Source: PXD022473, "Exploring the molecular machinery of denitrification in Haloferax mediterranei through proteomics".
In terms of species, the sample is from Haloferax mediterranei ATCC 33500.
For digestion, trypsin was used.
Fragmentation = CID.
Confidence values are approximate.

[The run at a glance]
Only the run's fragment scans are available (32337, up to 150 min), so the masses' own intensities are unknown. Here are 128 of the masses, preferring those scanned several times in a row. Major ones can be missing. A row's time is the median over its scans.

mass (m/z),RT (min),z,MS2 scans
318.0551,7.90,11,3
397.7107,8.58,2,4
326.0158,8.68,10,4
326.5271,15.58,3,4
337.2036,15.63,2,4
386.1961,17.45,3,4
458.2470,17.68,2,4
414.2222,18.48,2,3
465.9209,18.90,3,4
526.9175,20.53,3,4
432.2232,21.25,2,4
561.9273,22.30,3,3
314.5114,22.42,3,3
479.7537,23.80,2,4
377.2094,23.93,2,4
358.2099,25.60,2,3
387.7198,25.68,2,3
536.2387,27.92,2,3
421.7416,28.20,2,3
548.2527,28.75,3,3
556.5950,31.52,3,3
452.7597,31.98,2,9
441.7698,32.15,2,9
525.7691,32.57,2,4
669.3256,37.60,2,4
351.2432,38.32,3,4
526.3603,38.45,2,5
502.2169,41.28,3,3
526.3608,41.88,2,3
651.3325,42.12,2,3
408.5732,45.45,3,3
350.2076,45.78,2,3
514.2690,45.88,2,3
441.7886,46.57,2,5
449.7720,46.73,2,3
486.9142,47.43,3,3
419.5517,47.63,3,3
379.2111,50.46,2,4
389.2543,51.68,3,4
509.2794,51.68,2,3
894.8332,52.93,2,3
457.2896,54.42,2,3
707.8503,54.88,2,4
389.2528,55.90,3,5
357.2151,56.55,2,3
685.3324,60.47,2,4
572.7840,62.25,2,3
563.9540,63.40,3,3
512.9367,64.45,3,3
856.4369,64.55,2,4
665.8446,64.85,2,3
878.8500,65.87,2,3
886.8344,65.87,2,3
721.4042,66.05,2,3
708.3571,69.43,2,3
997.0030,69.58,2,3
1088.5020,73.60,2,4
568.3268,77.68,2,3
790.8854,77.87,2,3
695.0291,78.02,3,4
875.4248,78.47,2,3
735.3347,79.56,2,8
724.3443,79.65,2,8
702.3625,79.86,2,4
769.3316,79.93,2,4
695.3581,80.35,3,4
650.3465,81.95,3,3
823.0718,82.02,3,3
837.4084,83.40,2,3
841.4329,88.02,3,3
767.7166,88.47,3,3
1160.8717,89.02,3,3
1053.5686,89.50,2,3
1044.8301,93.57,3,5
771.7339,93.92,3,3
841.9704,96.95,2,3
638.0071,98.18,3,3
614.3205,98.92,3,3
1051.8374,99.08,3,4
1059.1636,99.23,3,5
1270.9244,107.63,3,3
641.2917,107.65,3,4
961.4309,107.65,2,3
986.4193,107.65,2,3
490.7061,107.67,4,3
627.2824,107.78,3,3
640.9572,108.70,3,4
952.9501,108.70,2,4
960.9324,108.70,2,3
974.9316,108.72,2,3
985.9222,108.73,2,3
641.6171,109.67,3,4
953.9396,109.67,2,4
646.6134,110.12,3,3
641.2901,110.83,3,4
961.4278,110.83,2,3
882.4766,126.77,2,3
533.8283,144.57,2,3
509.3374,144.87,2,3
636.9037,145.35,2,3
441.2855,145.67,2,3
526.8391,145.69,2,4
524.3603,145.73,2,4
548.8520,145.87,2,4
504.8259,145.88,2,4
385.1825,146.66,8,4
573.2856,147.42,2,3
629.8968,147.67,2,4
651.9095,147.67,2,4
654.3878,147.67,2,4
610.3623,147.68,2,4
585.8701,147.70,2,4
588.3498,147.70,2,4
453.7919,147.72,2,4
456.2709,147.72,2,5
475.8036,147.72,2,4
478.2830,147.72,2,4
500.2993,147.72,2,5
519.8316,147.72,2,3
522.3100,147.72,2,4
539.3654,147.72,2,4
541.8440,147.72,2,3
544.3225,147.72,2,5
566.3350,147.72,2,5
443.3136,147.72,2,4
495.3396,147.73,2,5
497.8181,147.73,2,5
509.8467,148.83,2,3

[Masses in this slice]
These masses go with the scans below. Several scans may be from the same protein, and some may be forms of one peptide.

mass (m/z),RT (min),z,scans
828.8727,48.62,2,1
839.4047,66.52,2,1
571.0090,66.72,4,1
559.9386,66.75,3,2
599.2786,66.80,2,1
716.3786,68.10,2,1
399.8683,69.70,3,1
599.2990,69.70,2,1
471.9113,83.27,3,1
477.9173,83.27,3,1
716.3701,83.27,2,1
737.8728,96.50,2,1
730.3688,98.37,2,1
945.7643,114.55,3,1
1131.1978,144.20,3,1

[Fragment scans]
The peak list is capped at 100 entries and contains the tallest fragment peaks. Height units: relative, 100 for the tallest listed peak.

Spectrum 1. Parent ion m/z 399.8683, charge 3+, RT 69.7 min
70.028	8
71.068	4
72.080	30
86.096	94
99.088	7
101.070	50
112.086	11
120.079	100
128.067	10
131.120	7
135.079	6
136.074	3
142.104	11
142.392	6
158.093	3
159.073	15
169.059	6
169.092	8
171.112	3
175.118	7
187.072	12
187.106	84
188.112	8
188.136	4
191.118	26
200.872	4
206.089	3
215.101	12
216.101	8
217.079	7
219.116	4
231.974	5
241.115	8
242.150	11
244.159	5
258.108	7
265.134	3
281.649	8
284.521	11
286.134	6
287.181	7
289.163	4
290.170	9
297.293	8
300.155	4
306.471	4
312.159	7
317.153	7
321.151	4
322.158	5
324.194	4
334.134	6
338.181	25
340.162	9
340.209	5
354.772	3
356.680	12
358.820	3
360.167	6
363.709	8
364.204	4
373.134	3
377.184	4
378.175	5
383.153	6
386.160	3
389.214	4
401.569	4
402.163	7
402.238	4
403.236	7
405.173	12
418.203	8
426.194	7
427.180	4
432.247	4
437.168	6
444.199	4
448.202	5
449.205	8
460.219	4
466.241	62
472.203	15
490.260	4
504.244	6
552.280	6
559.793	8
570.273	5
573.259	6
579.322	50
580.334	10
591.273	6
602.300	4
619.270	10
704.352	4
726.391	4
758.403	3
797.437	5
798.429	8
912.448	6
Peaks accounted for: 175.118 y1 | 338.181 y2 | 466.241 y3 | 579.322 y4 | 290.170 y4++ | 726.391 y5 | 797.437 y6 | 912.448 y7 | 215.101 b2 | 286.134 b3 | 472.203 b5 | 619.270 b6 | 158.093 y1-NH3 | 321.151 y2-NH3 | 281.649 y4-NH3++ | 383.153 b4-H2O | 187.106 a2 | 591.273 a6 | 171.112 internal-VA | 187.072 internal-AD | 242.150 internal-LQ | 258.108 internal-ADA | 389.214 internal-FLQ | 405.173 internal-ADAF | 552.280 internal-FLQY | 72.080 imm V | 86.096 imm L/I | 101.070 imm Q | 112.086 imm R-NH3 | 120.079 imm F | 136.074 imm Y
Proposed peptide: DVADAFLQYR (very high, 99%)

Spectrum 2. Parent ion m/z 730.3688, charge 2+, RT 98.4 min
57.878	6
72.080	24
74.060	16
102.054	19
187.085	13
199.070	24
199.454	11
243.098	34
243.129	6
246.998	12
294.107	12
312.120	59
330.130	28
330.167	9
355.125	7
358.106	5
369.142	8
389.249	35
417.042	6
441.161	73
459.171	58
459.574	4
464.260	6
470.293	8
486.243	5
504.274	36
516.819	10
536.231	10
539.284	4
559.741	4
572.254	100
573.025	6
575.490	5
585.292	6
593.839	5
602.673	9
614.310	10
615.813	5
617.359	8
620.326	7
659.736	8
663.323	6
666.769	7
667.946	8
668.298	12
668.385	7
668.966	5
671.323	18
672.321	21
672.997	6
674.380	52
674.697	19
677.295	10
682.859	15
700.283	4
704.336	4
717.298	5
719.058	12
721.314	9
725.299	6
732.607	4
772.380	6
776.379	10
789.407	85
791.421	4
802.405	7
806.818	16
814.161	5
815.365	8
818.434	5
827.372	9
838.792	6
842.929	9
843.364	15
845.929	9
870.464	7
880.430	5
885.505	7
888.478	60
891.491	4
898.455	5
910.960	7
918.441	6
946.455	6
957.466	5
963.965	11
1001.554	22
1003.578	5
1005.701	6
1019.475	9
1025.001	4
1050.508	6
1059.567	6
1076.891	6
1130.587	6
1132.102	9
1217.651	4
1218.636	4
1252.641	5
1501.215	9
Peaks accounted for: 389.249 y3 | 504.274 y4 | 617.359 y5 | 674.380 y6 | 789.407 y7 | 888.478 y8 | 1001.554 y9 | 1130.587 y10 | 1217.651 y11 | 243.098 b2 | 330.130 b3 | 459.171 b4 | 572.254 b5 | 671.323 b6 | 843.364 b8 | 772.380 y7-NH3 | 870.464 y8-H2O | 312.120 b3-H2O | 441.161 b4-H2O | 330.167 internal-SEL | 72.080 imm V | 74.060 imm T | 102.054 imm E
Proposed peptide: [Formyl]-DVSELVDGIDTLR (high, 90%)

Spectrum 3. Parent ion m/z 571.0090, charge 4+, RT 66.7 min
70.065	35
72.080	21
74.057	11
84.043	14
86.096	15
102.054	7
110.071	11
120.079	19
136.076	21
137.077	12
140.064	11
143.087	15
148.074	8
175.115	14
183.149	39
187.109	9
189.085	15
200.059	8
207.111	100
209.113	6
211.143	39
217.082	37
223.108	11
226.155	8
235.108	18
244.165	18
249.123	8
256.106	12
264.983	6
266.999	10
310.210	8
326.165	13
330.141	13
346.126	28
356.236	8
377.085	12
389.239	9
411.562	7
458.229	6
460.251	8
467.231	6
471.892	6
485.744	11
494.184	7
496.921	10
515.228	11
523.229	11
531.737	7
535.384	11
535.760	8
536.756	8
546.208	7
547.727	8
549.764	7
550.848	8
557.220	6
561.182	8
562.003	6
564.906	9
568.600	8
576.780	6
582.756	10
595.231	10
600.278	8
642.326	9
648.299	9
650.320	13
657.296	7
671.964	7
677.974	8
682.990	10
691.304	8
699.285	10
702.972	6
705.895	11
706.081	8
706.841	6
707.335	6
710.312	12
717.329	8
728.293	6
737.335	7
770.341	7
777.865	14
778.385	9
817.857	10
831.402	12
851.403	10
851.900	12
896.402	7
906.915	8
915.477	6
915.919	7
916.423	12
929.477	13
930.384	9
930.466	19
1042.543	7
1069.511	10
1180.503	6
Peaks accounted for: 460.251 y4 | 1069.511 y9 | 706.841 y12++ | 777.865 y14++ | 851.403 y15++ | 915.919 y16++ | 682.990 y18+++ | 737.335 y19+++ | 235.108 b2 | 702.972 b19+++ | 906.915 y16-H2O++ | 207.111 a2 | 346.126 internal-SEE | 72.080 imm V | 84.043 imm E-H2O | 102.054 imm E | 110.071 imm H | 120.079 imm F | 136.076 imm Y | 851.900 y15++ 13C | 916.423 y16++ 13C
Proposed peptide: AYSEEFAADVEHFHTSVADR (high, 90%)

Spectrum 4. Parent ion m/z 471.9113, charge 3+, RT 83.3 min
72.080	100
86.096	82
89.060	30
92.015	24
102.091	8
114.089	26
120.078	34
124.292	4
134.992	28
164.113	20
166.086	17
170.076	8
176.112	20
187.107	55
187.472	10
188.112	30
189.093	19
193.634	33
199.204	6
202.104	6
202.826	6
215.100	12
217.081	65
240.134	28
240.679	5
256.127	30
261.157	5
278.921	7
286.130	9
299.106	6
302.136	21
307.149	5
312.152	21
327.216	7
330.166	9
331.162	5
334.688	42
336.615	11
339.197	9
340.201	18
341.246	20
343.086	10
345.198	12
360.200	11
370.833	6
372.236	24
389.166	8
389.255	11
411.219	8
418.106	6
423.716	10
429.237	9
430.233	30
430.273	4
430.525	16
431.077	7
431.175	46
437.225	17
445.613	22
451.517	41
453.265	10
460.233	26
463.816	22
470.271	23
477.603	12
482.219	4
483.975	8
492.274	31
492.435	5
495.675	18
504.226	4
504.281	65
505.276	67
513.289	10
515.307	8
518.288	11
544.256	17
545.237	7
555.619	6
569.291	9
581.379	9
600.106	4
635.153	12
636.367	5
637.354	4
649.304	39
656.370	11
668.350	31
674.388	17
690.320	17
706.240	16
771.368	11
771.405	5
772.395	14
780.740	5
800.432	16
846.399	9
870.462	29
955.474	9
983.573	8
Compared with scan 2, this peptide measures about 46.01 Da lighter. The peaks in common include that scan's y3, y4 and y6.
Peaks accounted for: 389.255 y3 | 504.281 y4 | 674.388 y6 | 771.405 y7 | 870.462 y8 | 492.274 y9++ | 215.100 b2 | 302.136 b3 | 431.175 b4 | 544.256 b5 | 656.370 y6-H2O | 187.107 a2 | 330.166 internal-SEL | 429.237 internal-VSEL | 72.080 imm V | 86.096 imm L/I
Proposed peptide: DVSELVD[Dehydrated]GIDTLR (high, 85%)

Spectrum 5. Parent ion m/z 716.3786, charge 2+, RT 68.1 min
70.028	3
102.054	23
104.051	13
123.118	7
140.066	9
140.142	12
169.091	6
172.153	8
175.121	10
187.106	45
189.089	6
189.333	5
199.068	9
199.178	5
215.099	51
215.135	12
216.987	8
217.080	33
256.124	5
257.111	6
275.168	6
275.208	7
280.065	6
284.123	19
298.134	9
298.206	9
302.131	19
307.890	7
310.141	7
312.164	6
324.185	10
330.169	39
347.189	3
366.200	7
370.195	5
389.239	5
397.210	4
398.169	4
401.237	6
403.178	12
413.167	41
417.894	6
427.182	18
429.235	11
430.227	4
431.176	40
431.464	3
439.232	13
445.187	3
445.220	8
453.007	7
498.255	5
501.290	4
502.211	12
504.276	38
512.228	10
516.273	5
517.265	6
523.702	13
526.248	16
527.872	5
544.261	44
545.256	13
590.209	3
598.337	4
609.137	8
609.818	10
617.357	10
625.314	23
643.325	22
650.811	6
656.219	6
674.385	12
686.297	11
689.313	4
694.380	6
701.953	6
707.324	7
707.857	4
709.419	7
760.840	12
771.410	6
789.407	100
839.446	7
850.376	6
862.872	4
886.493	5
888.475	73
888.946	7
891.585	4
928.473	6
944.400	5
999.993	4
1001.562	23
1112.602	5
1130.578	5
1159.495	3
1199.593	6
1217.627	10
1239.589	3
Relative to scan 4, the neutral mass is about 18.03 Da heavier. Shared peaks include scan 4's b2, b3, b4, b5, y4 and y6. Shifted by that mass, divided by the ion's charge: scan 4's y8 to 888.475, y9++ to 501.290.
Peaks accounted for: 175.121 y1 | 504.276 y4 | 617.357 y5 | 674.385 y6 | 789.407 y7 | 888.475 y8 | 1001.562 y9 | 501.290 y9++ | 1217.627 y11 | 215.099 b2 | 302.131 b3 | 431.176 b4 | 544.261 b5 | 643.325 b6 | 928.473 b9 | 771.410 y7-H2O | 1112.602 y10-H2O | 284.123 b3-H2O | 413.167 b4-H2O | 526.248 b5-H2O | 625.314 b6-H2O | 1239.589 b12-H2O | 187.106 a2 | 403.178 a4 | 707.857 prec-NH3++ | 217.080 internal-SE | 429.235 internal-VSEL | 102.054 imm E
Proposed peptide: DVSELVDGIDTLR (high, 90%)

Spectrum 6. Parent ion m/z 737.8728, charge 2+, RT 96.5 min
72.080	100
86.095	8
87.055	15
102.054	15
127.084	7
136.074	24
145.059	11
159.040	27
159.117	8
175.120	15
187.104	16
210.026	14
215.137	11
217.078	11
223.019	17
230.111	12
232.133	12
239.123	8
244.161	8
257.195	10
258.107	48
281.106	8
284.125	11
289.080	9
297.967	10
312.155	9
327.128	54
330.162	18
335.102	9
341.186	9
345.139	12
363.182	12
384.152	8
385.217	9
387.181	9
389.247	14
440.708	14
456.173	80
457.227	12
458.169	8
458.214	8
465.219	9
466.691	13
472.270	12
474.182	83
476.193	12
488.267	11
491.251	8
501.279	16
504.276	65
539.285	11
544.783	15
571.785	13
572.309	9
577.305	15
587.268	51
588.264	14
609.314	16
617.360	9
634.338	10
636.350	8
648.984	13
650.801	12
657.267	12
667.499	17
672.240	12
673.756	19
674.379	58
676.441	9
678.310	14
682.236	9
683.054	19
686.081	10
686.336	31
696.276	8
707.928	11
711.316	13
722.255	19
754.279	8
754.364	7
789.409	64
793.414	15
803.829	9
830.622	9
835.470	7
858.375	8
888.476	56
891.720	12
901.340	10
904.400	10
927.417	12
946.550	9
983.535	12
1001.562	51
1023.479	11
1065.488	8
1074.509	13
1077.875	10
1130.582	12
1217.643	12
Compared with scan 5, this peptide measures about 42.99 Da heavier. The peaks in common include scan 5's y4, y5, y6, y7, y8, y9, y9++ and y11.
Peaks accounted for: 175.120 y1 | 389.247 y3 | 504.276 y4 | 617.360 y5 | 674.379 y6 | 789.409 y7 | 888.476 y8 | 1001.562 y9 | 501.279 y9++ | 1217.643 y11 | 609.314 y11++ | 159.040 b1 | 258.107 b2 | 345.139 b3 | 474.182 b4 | 587.268 b5 | 686.336 b6 | 858.375 b8 | 983.535 y9-H2O | 327.128 b3-H2O | 456.173 b4-H2O | 230.111 a2 | 215.137 internal-TL | 457.227 internal-ELVD | 72.080 imm V | 86.095 imm L/I | 102.054 imm E
Proposed peptide: [Carbamyl]-DVSELVDGIDTLR (high, 90%)

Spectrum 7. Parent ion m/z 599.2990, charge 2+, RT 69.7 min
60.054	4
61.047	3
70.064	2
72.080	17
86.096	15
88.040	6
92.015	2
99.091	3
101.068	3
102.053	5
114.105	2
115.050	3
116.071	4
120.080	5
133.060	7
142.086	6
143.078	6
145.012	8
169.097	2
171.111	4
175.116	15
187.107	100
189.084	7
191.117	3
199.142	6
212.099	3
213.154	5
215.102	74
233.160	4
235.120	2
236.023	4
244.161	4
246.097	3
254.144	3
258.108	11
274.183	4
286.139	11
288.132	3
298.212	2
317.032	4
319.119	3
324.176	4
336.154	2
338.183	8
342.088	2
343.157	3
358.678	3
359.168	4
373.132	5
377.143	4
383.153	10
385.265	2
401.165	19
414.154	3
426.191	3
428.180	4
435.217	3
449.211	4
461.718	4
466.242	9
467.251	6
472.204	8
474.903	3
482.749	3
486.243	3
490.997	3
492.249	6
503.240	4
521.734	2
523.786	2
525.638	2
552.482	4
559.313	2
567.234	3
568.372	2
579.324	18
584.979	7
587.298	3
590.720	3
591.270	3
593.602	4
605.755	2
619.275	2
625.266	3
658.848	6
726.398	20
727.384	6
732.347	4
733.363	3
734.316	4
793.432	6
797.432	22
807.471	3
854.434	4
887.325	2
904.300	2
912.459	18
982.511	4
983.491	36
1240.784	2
Same neutral mass as scan 1, in a different charge state and at about the same time. The peaks in common include scan 1's b6, y1, y2, y3, y4, y5, y6 and y7.
Peaks accounted for: 175.116 y1 | 338.183 y2 | 466.242 y3 | 579.324 y4 | 726.398 y5 | 797.432 y6 | 912.459 y7 | 983.491 y8 | 492.249 y8++ | 215.102 b2 | 286.139 b3 | 401.165 b4 | 472.204 b5 | 619.275 b6 | 732.347 b7 | 449.211 y3-NH3 | 383.153 b4-H2O | 88.040 a1 | 187.107 a2 | 171.111 internal-VA | 258.108 internal-ADA | 72.080 imm V | 86.096 imm L/I | 120.080 imm F
Proposed peptide: DVADAFLQYR (very high, 99%)

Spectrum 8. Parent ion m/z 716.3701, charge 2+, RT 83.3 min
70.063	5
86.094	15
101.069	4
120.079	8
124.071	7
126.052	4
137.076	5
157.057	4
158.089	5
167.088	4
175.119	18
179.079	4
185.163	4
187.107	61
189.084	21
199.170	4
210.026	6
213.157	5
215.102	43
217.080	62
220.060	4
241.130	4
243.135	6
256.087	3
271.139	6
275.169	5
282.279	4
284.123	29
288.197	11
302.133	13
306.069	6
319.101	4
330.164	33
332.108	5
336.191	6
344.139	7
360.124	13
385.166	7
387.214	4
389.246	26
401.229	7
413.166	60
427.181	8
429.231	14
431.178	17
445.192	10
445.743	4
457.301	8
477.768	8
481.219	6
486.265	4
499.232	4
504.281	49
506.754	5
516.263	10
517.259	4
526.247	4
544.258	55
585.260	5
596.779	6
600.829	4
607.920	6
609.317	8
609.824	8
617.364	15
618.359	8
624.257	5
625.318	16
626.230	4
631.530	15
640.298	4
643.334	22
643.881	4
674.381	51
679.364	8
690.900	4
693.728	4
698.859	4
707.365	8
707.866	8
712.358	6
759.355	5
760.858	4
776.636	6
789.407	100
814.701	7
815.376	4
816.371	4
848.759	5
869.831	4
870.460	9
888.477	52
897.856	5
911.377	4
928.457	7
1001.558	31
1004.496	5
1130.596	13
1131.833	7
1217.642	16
The same precursor as scan 5, but 15 min later. Shared peaks include scan 5's y1, y4, y5, y6, y7, y8, y9 and y11.
Peaks accounted for: 175.119 y1 | 389.246 y3 | 504.281 y4 | 617.364 y5 | 674.381 y6 | 789.407 y7 | 888.477 y8 | 1001.558 y9 | 1130.596 y10 | 1217.642 y11 | 609.317 y11++ | 215.102 b2 | 302.133 b3 | 431.178 b4 | 544.258 b5 | 643.334 b6 | 815.376 b8 | 928.457 b9 | 486.265 y4-H2O | 870.460 y8-H2O | 284.123 b3-H2O | 413.166 b4-H2O | 526.247 b5-H2O | 625.318 b6-H2O | 187.107 a2 | 516.263 a5 | 707.365 prec-H2O++ | 707.866 prec-NH3++ | 185.163 internal-LV-CO | 189.084 internal-SE-CO | 213.157 internal-LV | 217.080 internal-SE | 243.135 internal-EL | 330.164 internal-SEL | 429.231 internal-VSEL | 86.094 imm L/I | 609.824 y11++ 13C
Proposed peptide: DVSELVDGIDTLR (very high, 99%)

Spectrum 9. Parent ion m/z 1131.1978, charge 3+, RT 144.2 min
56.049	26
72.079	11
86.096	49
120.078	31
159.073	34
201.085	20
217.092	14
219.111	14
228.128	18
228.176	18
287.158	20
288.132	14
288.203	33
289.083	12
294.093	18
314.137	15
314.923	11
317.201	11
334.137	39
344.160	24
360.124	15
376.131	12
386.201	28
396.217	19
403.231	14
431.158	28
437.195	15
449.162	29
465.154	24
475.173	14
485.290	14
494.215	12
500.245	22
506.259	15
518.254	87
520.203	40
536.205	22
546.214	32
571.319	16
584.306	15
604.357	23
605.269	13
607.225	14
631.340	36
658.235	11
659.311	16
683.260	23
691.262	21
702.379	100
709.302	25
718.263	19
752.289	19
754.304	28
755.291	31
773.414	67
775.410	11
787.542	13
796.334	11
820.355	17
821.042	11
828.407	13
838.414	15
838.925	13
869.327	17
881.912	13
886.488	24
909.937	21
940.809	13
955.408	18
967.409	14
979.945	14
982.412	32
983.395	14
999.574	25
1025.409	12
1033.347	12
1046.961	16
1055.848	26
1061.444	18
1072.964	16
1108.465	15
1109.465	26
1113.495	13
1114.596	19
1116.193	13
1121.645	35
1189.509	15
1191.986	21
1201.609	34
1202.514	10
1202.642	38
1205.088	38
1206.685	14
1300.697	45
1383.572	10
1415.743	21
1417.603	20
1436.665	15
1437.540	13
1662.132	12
Peaks accounted for: 288.203 y2 | 403.231 y3 | 518.254 y4 | 631.340 y5 | 702.379 y6 | 773.414 y7 | 886.488 y8 | 999.574 y9 | 1114.596 y10 | 1300.697 y12 | 1415.743 y13 | 334.137 b3 | 449.162 b4 | 520.203 b5 | 683.260 b6 | 754.304 b7 | 869.327 b8 | 982.412 b9 | 386.201 y3-NH3 | 500.245 y4-H2O | 431.158 b4-H2O | 72.079 imm V | 86.096 imm L/I | 120.078 imm F
Proposed peptide: DAFDAYADIFATDVAEMQDVSDLLAAIDDLR with an M+2 precursor (high, 95%)

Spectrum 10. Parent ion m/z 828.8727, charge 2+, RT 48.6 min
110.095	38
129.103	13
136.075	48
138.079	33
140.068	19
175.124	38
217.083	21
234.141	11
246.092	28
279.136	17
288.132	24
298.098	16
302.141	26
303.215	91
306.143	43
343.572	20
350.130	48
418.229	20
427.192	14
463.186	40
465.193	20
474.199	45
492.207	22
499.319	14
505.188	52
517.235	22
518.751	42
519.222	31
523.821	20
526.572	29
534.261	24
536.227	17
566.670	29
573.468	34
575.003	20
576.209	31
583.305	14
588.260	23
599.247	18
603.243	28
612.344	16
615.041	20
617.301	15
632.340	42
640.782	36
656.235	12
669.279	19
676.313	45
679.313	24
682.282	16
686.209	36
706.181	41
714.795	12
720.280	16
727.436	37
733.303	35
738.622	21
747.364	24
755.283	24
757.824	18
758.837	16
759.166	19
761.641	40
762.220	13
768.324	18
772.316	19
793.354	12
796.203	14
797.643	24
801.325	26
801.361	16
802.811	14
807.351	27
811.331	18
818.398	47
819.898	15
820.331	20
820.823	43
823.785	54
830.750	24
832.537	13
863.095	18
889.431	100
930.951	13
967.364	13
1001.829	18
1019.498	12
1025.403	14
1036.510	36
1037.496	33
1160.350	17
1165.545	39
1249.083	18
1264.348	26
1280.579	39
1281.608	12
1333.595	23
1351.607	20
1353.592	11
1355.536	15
Peaks accounted for: 303.215 y2 | 632.340 y5 | 747.364 y6 | 818.398 y7 | 889.431 y8 | 1036.510 y9 | 518.751 y9++ | 1165.545 y10 | 1280.579 y11 | 640.782 y11++ | 1351.607 y12 | 676.313 y12++ | 793.354 y14++ | 306.143 b3 | 492.207 b5 | 768.324 b7 | 1025.403 b10 | 801.361 y7-NH3 | 1019.498 y9-NH3 | 1333.595 y12-H2O | 288.132 b3-H2O | 474.199 b5-H2O | 603.243 b6-H2O | 733.303 b14-NH3++ | 136.075 imm Y
Proposed peptide: AAYADEFAADVDDKR (high, 90%)

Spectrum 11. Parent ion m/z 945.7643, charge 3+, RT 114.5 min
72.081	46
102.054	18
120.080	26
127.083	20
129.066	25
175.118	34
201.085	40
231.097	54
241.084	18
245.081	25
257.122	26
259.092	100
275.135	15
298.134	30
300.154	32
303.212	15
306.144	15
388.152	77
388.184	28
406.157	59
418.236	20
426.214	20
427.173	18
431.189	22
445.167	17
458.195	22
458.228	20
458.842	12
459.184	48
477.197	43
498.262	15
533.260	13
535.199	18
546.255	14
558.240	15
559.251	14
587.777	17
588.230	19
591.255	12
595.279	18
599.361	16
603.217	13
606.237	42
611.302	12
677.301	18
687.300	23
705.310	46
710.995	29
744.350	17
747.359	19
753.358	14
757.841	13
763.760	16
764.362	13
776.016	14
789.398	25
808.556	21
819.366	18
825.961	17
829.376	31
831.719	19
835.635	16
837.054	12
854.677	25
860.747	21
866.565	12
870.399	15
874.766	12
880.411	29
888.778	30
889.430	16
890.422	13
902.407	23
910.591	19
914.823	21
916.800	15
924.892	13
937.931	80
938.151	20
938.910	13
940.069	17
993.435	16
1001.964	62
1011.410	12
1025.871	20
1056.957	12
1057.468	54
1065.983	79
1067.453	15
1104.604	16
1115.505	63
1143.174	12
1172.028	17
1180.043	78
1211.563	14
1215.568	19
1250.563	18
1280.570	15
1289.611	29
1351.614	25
Compared with scan 10, the neutral mass is about 1178.54 Da heavier. Recurring here: that scan's y2, y6, y8, y11 and y12.
Peaks accounted for: 175.118 y1 | 303.212 y2 | 418.236 y3 | 533.260 y4 | 747.359 y6 | 889.430 y8 | 1280.570 y11 | 1351.614 y12 | 757.841 y13++ | 902.407 y16++ | 937.931 y17++ | 1001.964 y18++ | 1065.983 y19++ | 1115.505 y20++ | 1180.043 y21++ | 1215.568 y22++ | 259.092 b2 | 406.157 b3 | 477.197 b4 | 606.237 b5 | 705.310 b6 | 1250.563 b11 | 993.435 y18-NH3++ | 1057.468 y19-NH3++ | 241.084 b2-H2O | 388.152 b3-H2O | 459.184 b4-H2O | 588.230 b5-H2O | 687.300 b6-H2O | 102.054 a1 | 231.097 a2 | 201.085 internal-AE | 257.122 internal-QQ | 300.154 internal-AEV | 306.144 internal-AAY | 72.081 imm V | 120.080 imm F
Proposed peptide: EEFAEVQQAFAAYADEFAADVDDKR (very high, 99%)

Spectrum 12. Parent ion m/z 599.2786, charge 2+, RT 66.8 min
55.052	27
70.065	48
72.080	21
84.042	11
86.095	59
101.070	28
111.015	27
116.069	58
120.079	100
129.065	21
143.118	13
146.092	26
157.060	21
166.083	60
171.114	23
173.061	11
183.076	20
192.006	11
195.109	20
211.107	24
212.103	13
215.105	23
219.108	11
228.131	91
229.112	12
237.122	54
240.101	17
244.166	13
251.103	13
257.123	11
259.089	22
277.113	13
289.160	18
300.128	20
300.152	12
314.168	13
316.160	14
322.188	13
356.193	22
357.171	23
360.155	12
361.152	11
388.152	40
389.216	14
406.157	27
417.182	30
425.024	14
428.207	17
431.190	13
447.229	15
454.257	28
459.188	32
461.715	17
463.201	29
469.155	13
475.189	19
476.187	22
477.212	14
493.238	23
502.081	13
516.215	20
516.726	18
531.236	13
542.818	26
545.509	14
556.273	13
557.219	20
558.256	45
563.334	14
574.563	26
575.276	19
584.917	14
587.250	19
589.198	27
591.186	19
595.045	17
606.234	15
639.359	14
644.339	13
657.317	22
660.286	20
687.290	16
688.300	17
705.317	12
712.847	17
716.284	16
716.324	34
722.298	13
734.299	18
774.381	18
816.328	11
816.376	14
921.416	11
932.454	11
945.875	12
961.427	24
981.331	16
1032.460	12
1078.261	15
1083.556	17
Against scan 11, this peptide measures about 1637.73 Da lighter. Shared peaks include scan 11's b2, b3, b5 and b6.
Peaks accounted for: 166.083 y1 | 237.122 y2 | 493.238 y4 | 259.089 b2 | 406.157 b3 | 606.234 b5 | 705.317 b6 | 961.427 b8 | 1032.460 b9 | 575.276 y5-NH3 | 774.381 y7-H2O | 388.152 b3-H2O | 459.188 b4-H2O | 687.290 b6-H2O | 816.328 b7-NH3 | 300.152 internal-AEV | 356.193 internal-VQQ | 357.171 internal-EVQ | 72.080 imm V | 101.070 imm Q | 120.079 imm F
Proposed peptide: EEFAEVQQAF (very high, 99%)

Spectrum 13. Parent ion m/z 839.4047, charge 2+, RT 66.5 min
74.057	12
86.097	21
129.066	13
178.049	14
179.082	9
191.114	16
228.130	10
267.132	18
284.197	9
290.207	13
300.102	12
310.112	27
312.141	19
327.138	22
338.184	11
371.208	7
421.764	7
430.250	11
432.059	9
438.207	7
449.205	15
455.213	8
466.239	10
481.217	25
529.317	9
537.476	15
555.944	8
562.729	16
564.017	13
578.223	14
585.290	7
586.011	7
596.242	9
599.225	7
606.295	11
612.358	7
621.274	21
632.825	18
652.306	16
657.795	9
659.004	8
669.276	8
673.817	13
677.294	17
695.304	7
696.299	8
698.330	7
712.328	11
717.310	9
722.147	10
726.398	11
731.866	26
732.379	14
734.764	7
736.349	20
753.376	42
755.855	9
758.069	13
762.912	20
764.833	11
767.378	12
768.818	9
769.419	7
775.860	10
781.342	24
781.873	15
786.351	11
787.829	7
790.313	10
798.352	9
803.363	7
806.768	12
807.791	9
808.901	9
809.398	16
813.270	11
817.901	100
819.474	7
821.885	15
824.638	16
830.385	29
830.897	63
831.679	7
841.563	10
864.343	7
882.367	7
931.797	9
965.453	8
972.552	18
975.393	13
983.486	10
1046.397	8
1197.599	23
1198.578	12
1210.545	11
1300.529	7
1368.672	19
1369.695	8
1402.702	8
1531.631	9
Relative to scan 7, this peptide measures about 480.21 Da heavier. Shared peaks include scan 7's y2, y3, y5 and y8. Moved by the same mass: that scan's b2 to 695.304 (b6 here).
Peaks accounted for: 338.184 y2 | 466.239 y3 | 726.398 y5 | 983.486 y8 | 1197.599 y10 | 1368.672 y11 | 753.376 y12++ | 310.112 b3 | 481.217 b4 | 596.242 b5 | 695.304 b6 | 578.223 b5-H2O | 677.294 b6-H2O | 864.343 b8-NH3 | 830.385 prec-H2O++ | 830.897 prec-NH3++ | 86.097 imm L/I
Proposed peptide: DGHK[Carbamyl]DVADAFLQYR (high, 90%)

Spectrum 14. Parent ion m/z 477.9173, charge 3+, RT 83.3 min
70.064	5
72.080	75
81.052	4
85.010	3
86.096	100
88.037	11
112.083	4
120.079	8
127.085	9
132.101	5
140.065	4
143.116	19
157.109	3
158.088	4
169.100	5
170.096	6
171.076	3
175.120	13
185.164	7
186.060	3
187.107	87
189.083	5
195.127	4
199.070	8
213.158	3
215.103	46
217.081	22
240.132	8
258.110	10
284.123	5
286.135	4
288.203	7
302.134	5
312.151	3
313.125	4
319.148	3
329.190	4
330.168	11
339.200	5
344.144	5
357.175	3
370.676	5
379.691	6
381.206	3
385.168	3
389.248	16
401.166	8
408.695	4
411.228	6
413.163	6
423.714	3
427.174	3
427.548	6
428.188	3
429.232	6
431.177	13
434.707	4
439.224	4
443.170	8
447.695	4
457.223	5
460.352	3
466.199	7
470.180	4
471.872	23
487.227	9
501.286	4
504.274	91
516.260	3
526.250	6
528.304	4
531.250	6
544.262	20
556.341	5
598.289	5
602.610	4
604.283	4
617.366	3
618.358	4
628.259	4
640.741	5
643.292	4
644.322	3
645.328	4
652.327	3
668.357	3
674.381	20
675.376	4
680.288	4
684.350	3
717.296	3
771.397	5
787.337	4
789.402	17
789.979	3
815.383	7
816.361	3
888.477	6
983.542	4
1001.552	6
The same neutral mass as scan 8, in a different charge state and at about the same time. Recurring here: that scan's y1, y3, y4, y5, y6, y7, y8 and y9.
Peaks accounted for: 175.120 y1 | 288.203 y2 | 389.248 y3 | 195.127 y3++ | 504.274 y4 | 617.366 y5 | 674.381 y6 | 789.402 y7 | 888.477 y8 | 1001.552 y9 | 501.286 y9++ | 215.103 b2 | 302.134 b3 | 431.177 b4 | 544.262 b5 | 815.383 b8 | 157.109 y1-H2O | 771.397 y7-H2O | 983.542 y9-H2O | 284.123 b3-H2O | 413.163 b4-H2O | 526.250 b5-H2O | 187.107 a2 | 185.164 internal-LV-CO | 199.070 internal-SE-H2O | 213.158 internal-LV | 217.081 internal-SE | 401.166 internal-DGID | 429.232 internal-VSEL | 72.080 imm V | 86.096 imm L/I
Proposed peptide: DVSELVDGIDTLR (very high, 99%)

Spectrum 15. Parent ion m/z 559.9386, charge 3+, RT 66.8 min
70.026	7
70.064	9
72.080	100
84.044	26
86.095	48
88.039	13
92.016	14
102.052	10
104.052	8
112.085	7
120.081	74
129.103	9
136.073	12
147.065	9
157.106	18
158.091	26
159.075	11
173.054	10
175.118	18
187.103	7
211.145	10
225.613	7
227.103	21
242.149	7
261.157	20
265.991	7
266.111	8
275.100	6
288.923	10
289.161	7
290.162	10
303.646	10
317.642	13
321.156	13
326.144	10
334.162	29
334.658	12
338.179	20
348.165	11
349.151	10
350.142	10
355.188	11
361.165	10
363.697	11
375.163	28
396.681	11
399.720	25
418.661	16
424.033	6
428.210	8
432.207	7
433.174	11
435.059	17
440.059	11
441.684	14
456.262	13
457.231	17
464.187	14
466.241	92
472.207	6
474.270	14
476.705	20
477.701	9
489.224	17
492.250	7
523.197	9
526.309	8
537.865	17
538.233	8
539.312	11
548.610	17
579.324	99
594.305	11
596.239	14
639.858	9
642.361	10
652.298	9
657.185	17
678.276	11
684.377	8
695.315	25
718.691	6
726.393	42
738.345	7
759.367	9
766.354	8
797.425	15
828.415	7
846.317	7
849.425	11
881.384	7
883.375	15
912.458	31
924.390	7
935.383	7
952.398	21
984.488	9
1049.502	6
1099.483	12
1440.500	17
Same neutral mass as scan 13, at another charge and at about the same time. Recurring here: that scan's b5, b6, y2, y3 and y5.
Peaks accounted for: 175.118 y1 | 338.179 y2 | 466.241 y3 | 579.324 y4 | 290.162 y4++ | 726.393 y5 | 363.697 y5++ | 797.425 y6 | 912.458 y7 | 492.250 y8++ | 173.054 b2 | 596.239 b5 | 695.315 b6 | 348.165 b6++ | 766.354 b7 | 881.384 b8 | 952.398 b9 | 476.705 b9++ | 1099.483 b10 | 158.091 y1-NH3 | 321.156 y2-NH3 | 355.188 y5-NH3++ | 464.187 b4-NH3 | 678.276 b6-NH3 | 375.163 b7-NH3++ | 935.383 b9-NH3 | 88.039 a1 | 242.149 internal-LQ | 261.157 internal-FL | 72.080 imm V | 84.044 imm Q-NH3 | 86.095 imm L/I | 120.081 imm F | 136.073 imm Y
Proposed peptide: DGHK[Carbamyl]DVADAFLQYR (high, 90%)

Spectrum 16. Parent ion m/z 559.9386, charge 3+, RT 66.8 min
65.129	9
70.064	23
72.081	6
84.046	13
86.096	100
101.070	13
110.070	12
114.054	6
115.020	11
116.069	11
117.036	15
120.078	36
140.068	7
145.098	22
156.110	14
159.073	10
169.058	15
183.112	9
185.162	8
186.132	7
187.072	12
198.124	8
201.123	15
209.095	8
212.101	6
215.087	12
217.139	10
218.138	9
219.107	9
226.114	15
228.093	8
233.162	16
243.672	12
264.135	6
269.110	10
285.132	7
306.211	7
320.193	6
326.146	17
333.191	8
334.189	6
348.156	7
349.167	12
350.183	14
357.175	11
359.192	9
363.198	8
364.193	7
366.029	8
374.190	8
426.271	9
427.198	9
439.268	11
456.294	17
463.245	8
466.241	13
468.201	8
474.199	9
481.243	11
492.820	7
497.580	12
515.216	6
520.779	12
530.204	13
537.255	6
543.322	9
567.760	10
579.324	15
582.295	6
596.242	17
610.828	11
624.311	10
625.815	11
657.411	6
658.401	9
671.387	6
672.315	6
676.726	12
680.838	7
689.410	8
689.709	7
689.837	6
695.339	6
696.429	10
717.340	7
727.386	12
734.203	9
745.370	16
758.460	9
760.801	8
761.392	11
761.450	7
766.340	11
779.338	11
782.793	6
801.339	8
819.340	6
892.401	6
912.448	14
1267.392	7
Peaks accounted for: 466.241 y3 | 579.324 y4 | 912.448 y7 | 596.242 b5 | 348.156 b6++ | 766.340 b7 | 468.201 b9-NH3++ | 357.175 internal-VADA | 72.081 imm V | 86.096 imm L/I | 101.070 imm Q | 110.070 imm H | 120.078 imm F
Proposed peptide: DGHK[Carbamyl]DVADAFLQYR (very low, 30%); or [Carbamyl]-DGHKDVADAFLQYR (very low, 10%)
These differ only in where the modification sits.

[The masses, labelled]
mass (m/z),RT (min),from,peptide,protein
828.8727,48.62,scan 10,AAYADEFAADVDDKR,gvpC
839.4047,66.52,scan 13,DGHK[Carbamyl]DVADAFLQYR,gvpC
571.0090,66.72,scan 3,AYSEEFAADVEHFHTSVADR,gvpC
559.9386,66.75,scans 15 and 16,DGHK[Carbamyl]DVADAFLQYR,gvpC
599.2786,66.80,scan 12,EEFAEVQQAF,gvpC
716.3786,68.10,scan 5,DVSELVDGIDTLR,gvpC
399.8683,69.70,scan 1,DVADAFLQYR,gvpC
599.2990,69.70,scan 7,DVADAFLQYR,gvpC
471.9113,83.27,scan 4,DVSELVD[Dehydrated]GIDTLR,gvpC
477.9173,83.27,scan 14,DVSELVDGIDTLR,gvpC
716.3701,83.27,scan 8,DVSELVDGIDTLR,gvpC
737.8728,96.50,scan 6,[Carbamyl]-DVSELVDGIDTLR,gvpC
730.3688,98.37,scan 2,[Formyl]-DVSELVDGIDTLR,gvpC
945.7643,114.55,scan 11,EEFAEVQQAFAAYADEFAADVDDKR,gvpC
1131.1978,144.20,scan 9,DAFDAYADIFATDVAEMQDVSDLLAAIDDLR with an M+2 precursor,gvpC

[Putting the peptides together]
- Scans 1, 2, 3, 4, 5, 6, 7, 8, 9, 10, 11, 12, 13, 14 and 15: 8 peptides of Gas vesicle protein C (gvpC, Q02228). These scans cover residues 15-52, 64-83, 85-115 and 186-199 of its 381 residues. Scan 16 may belong here too.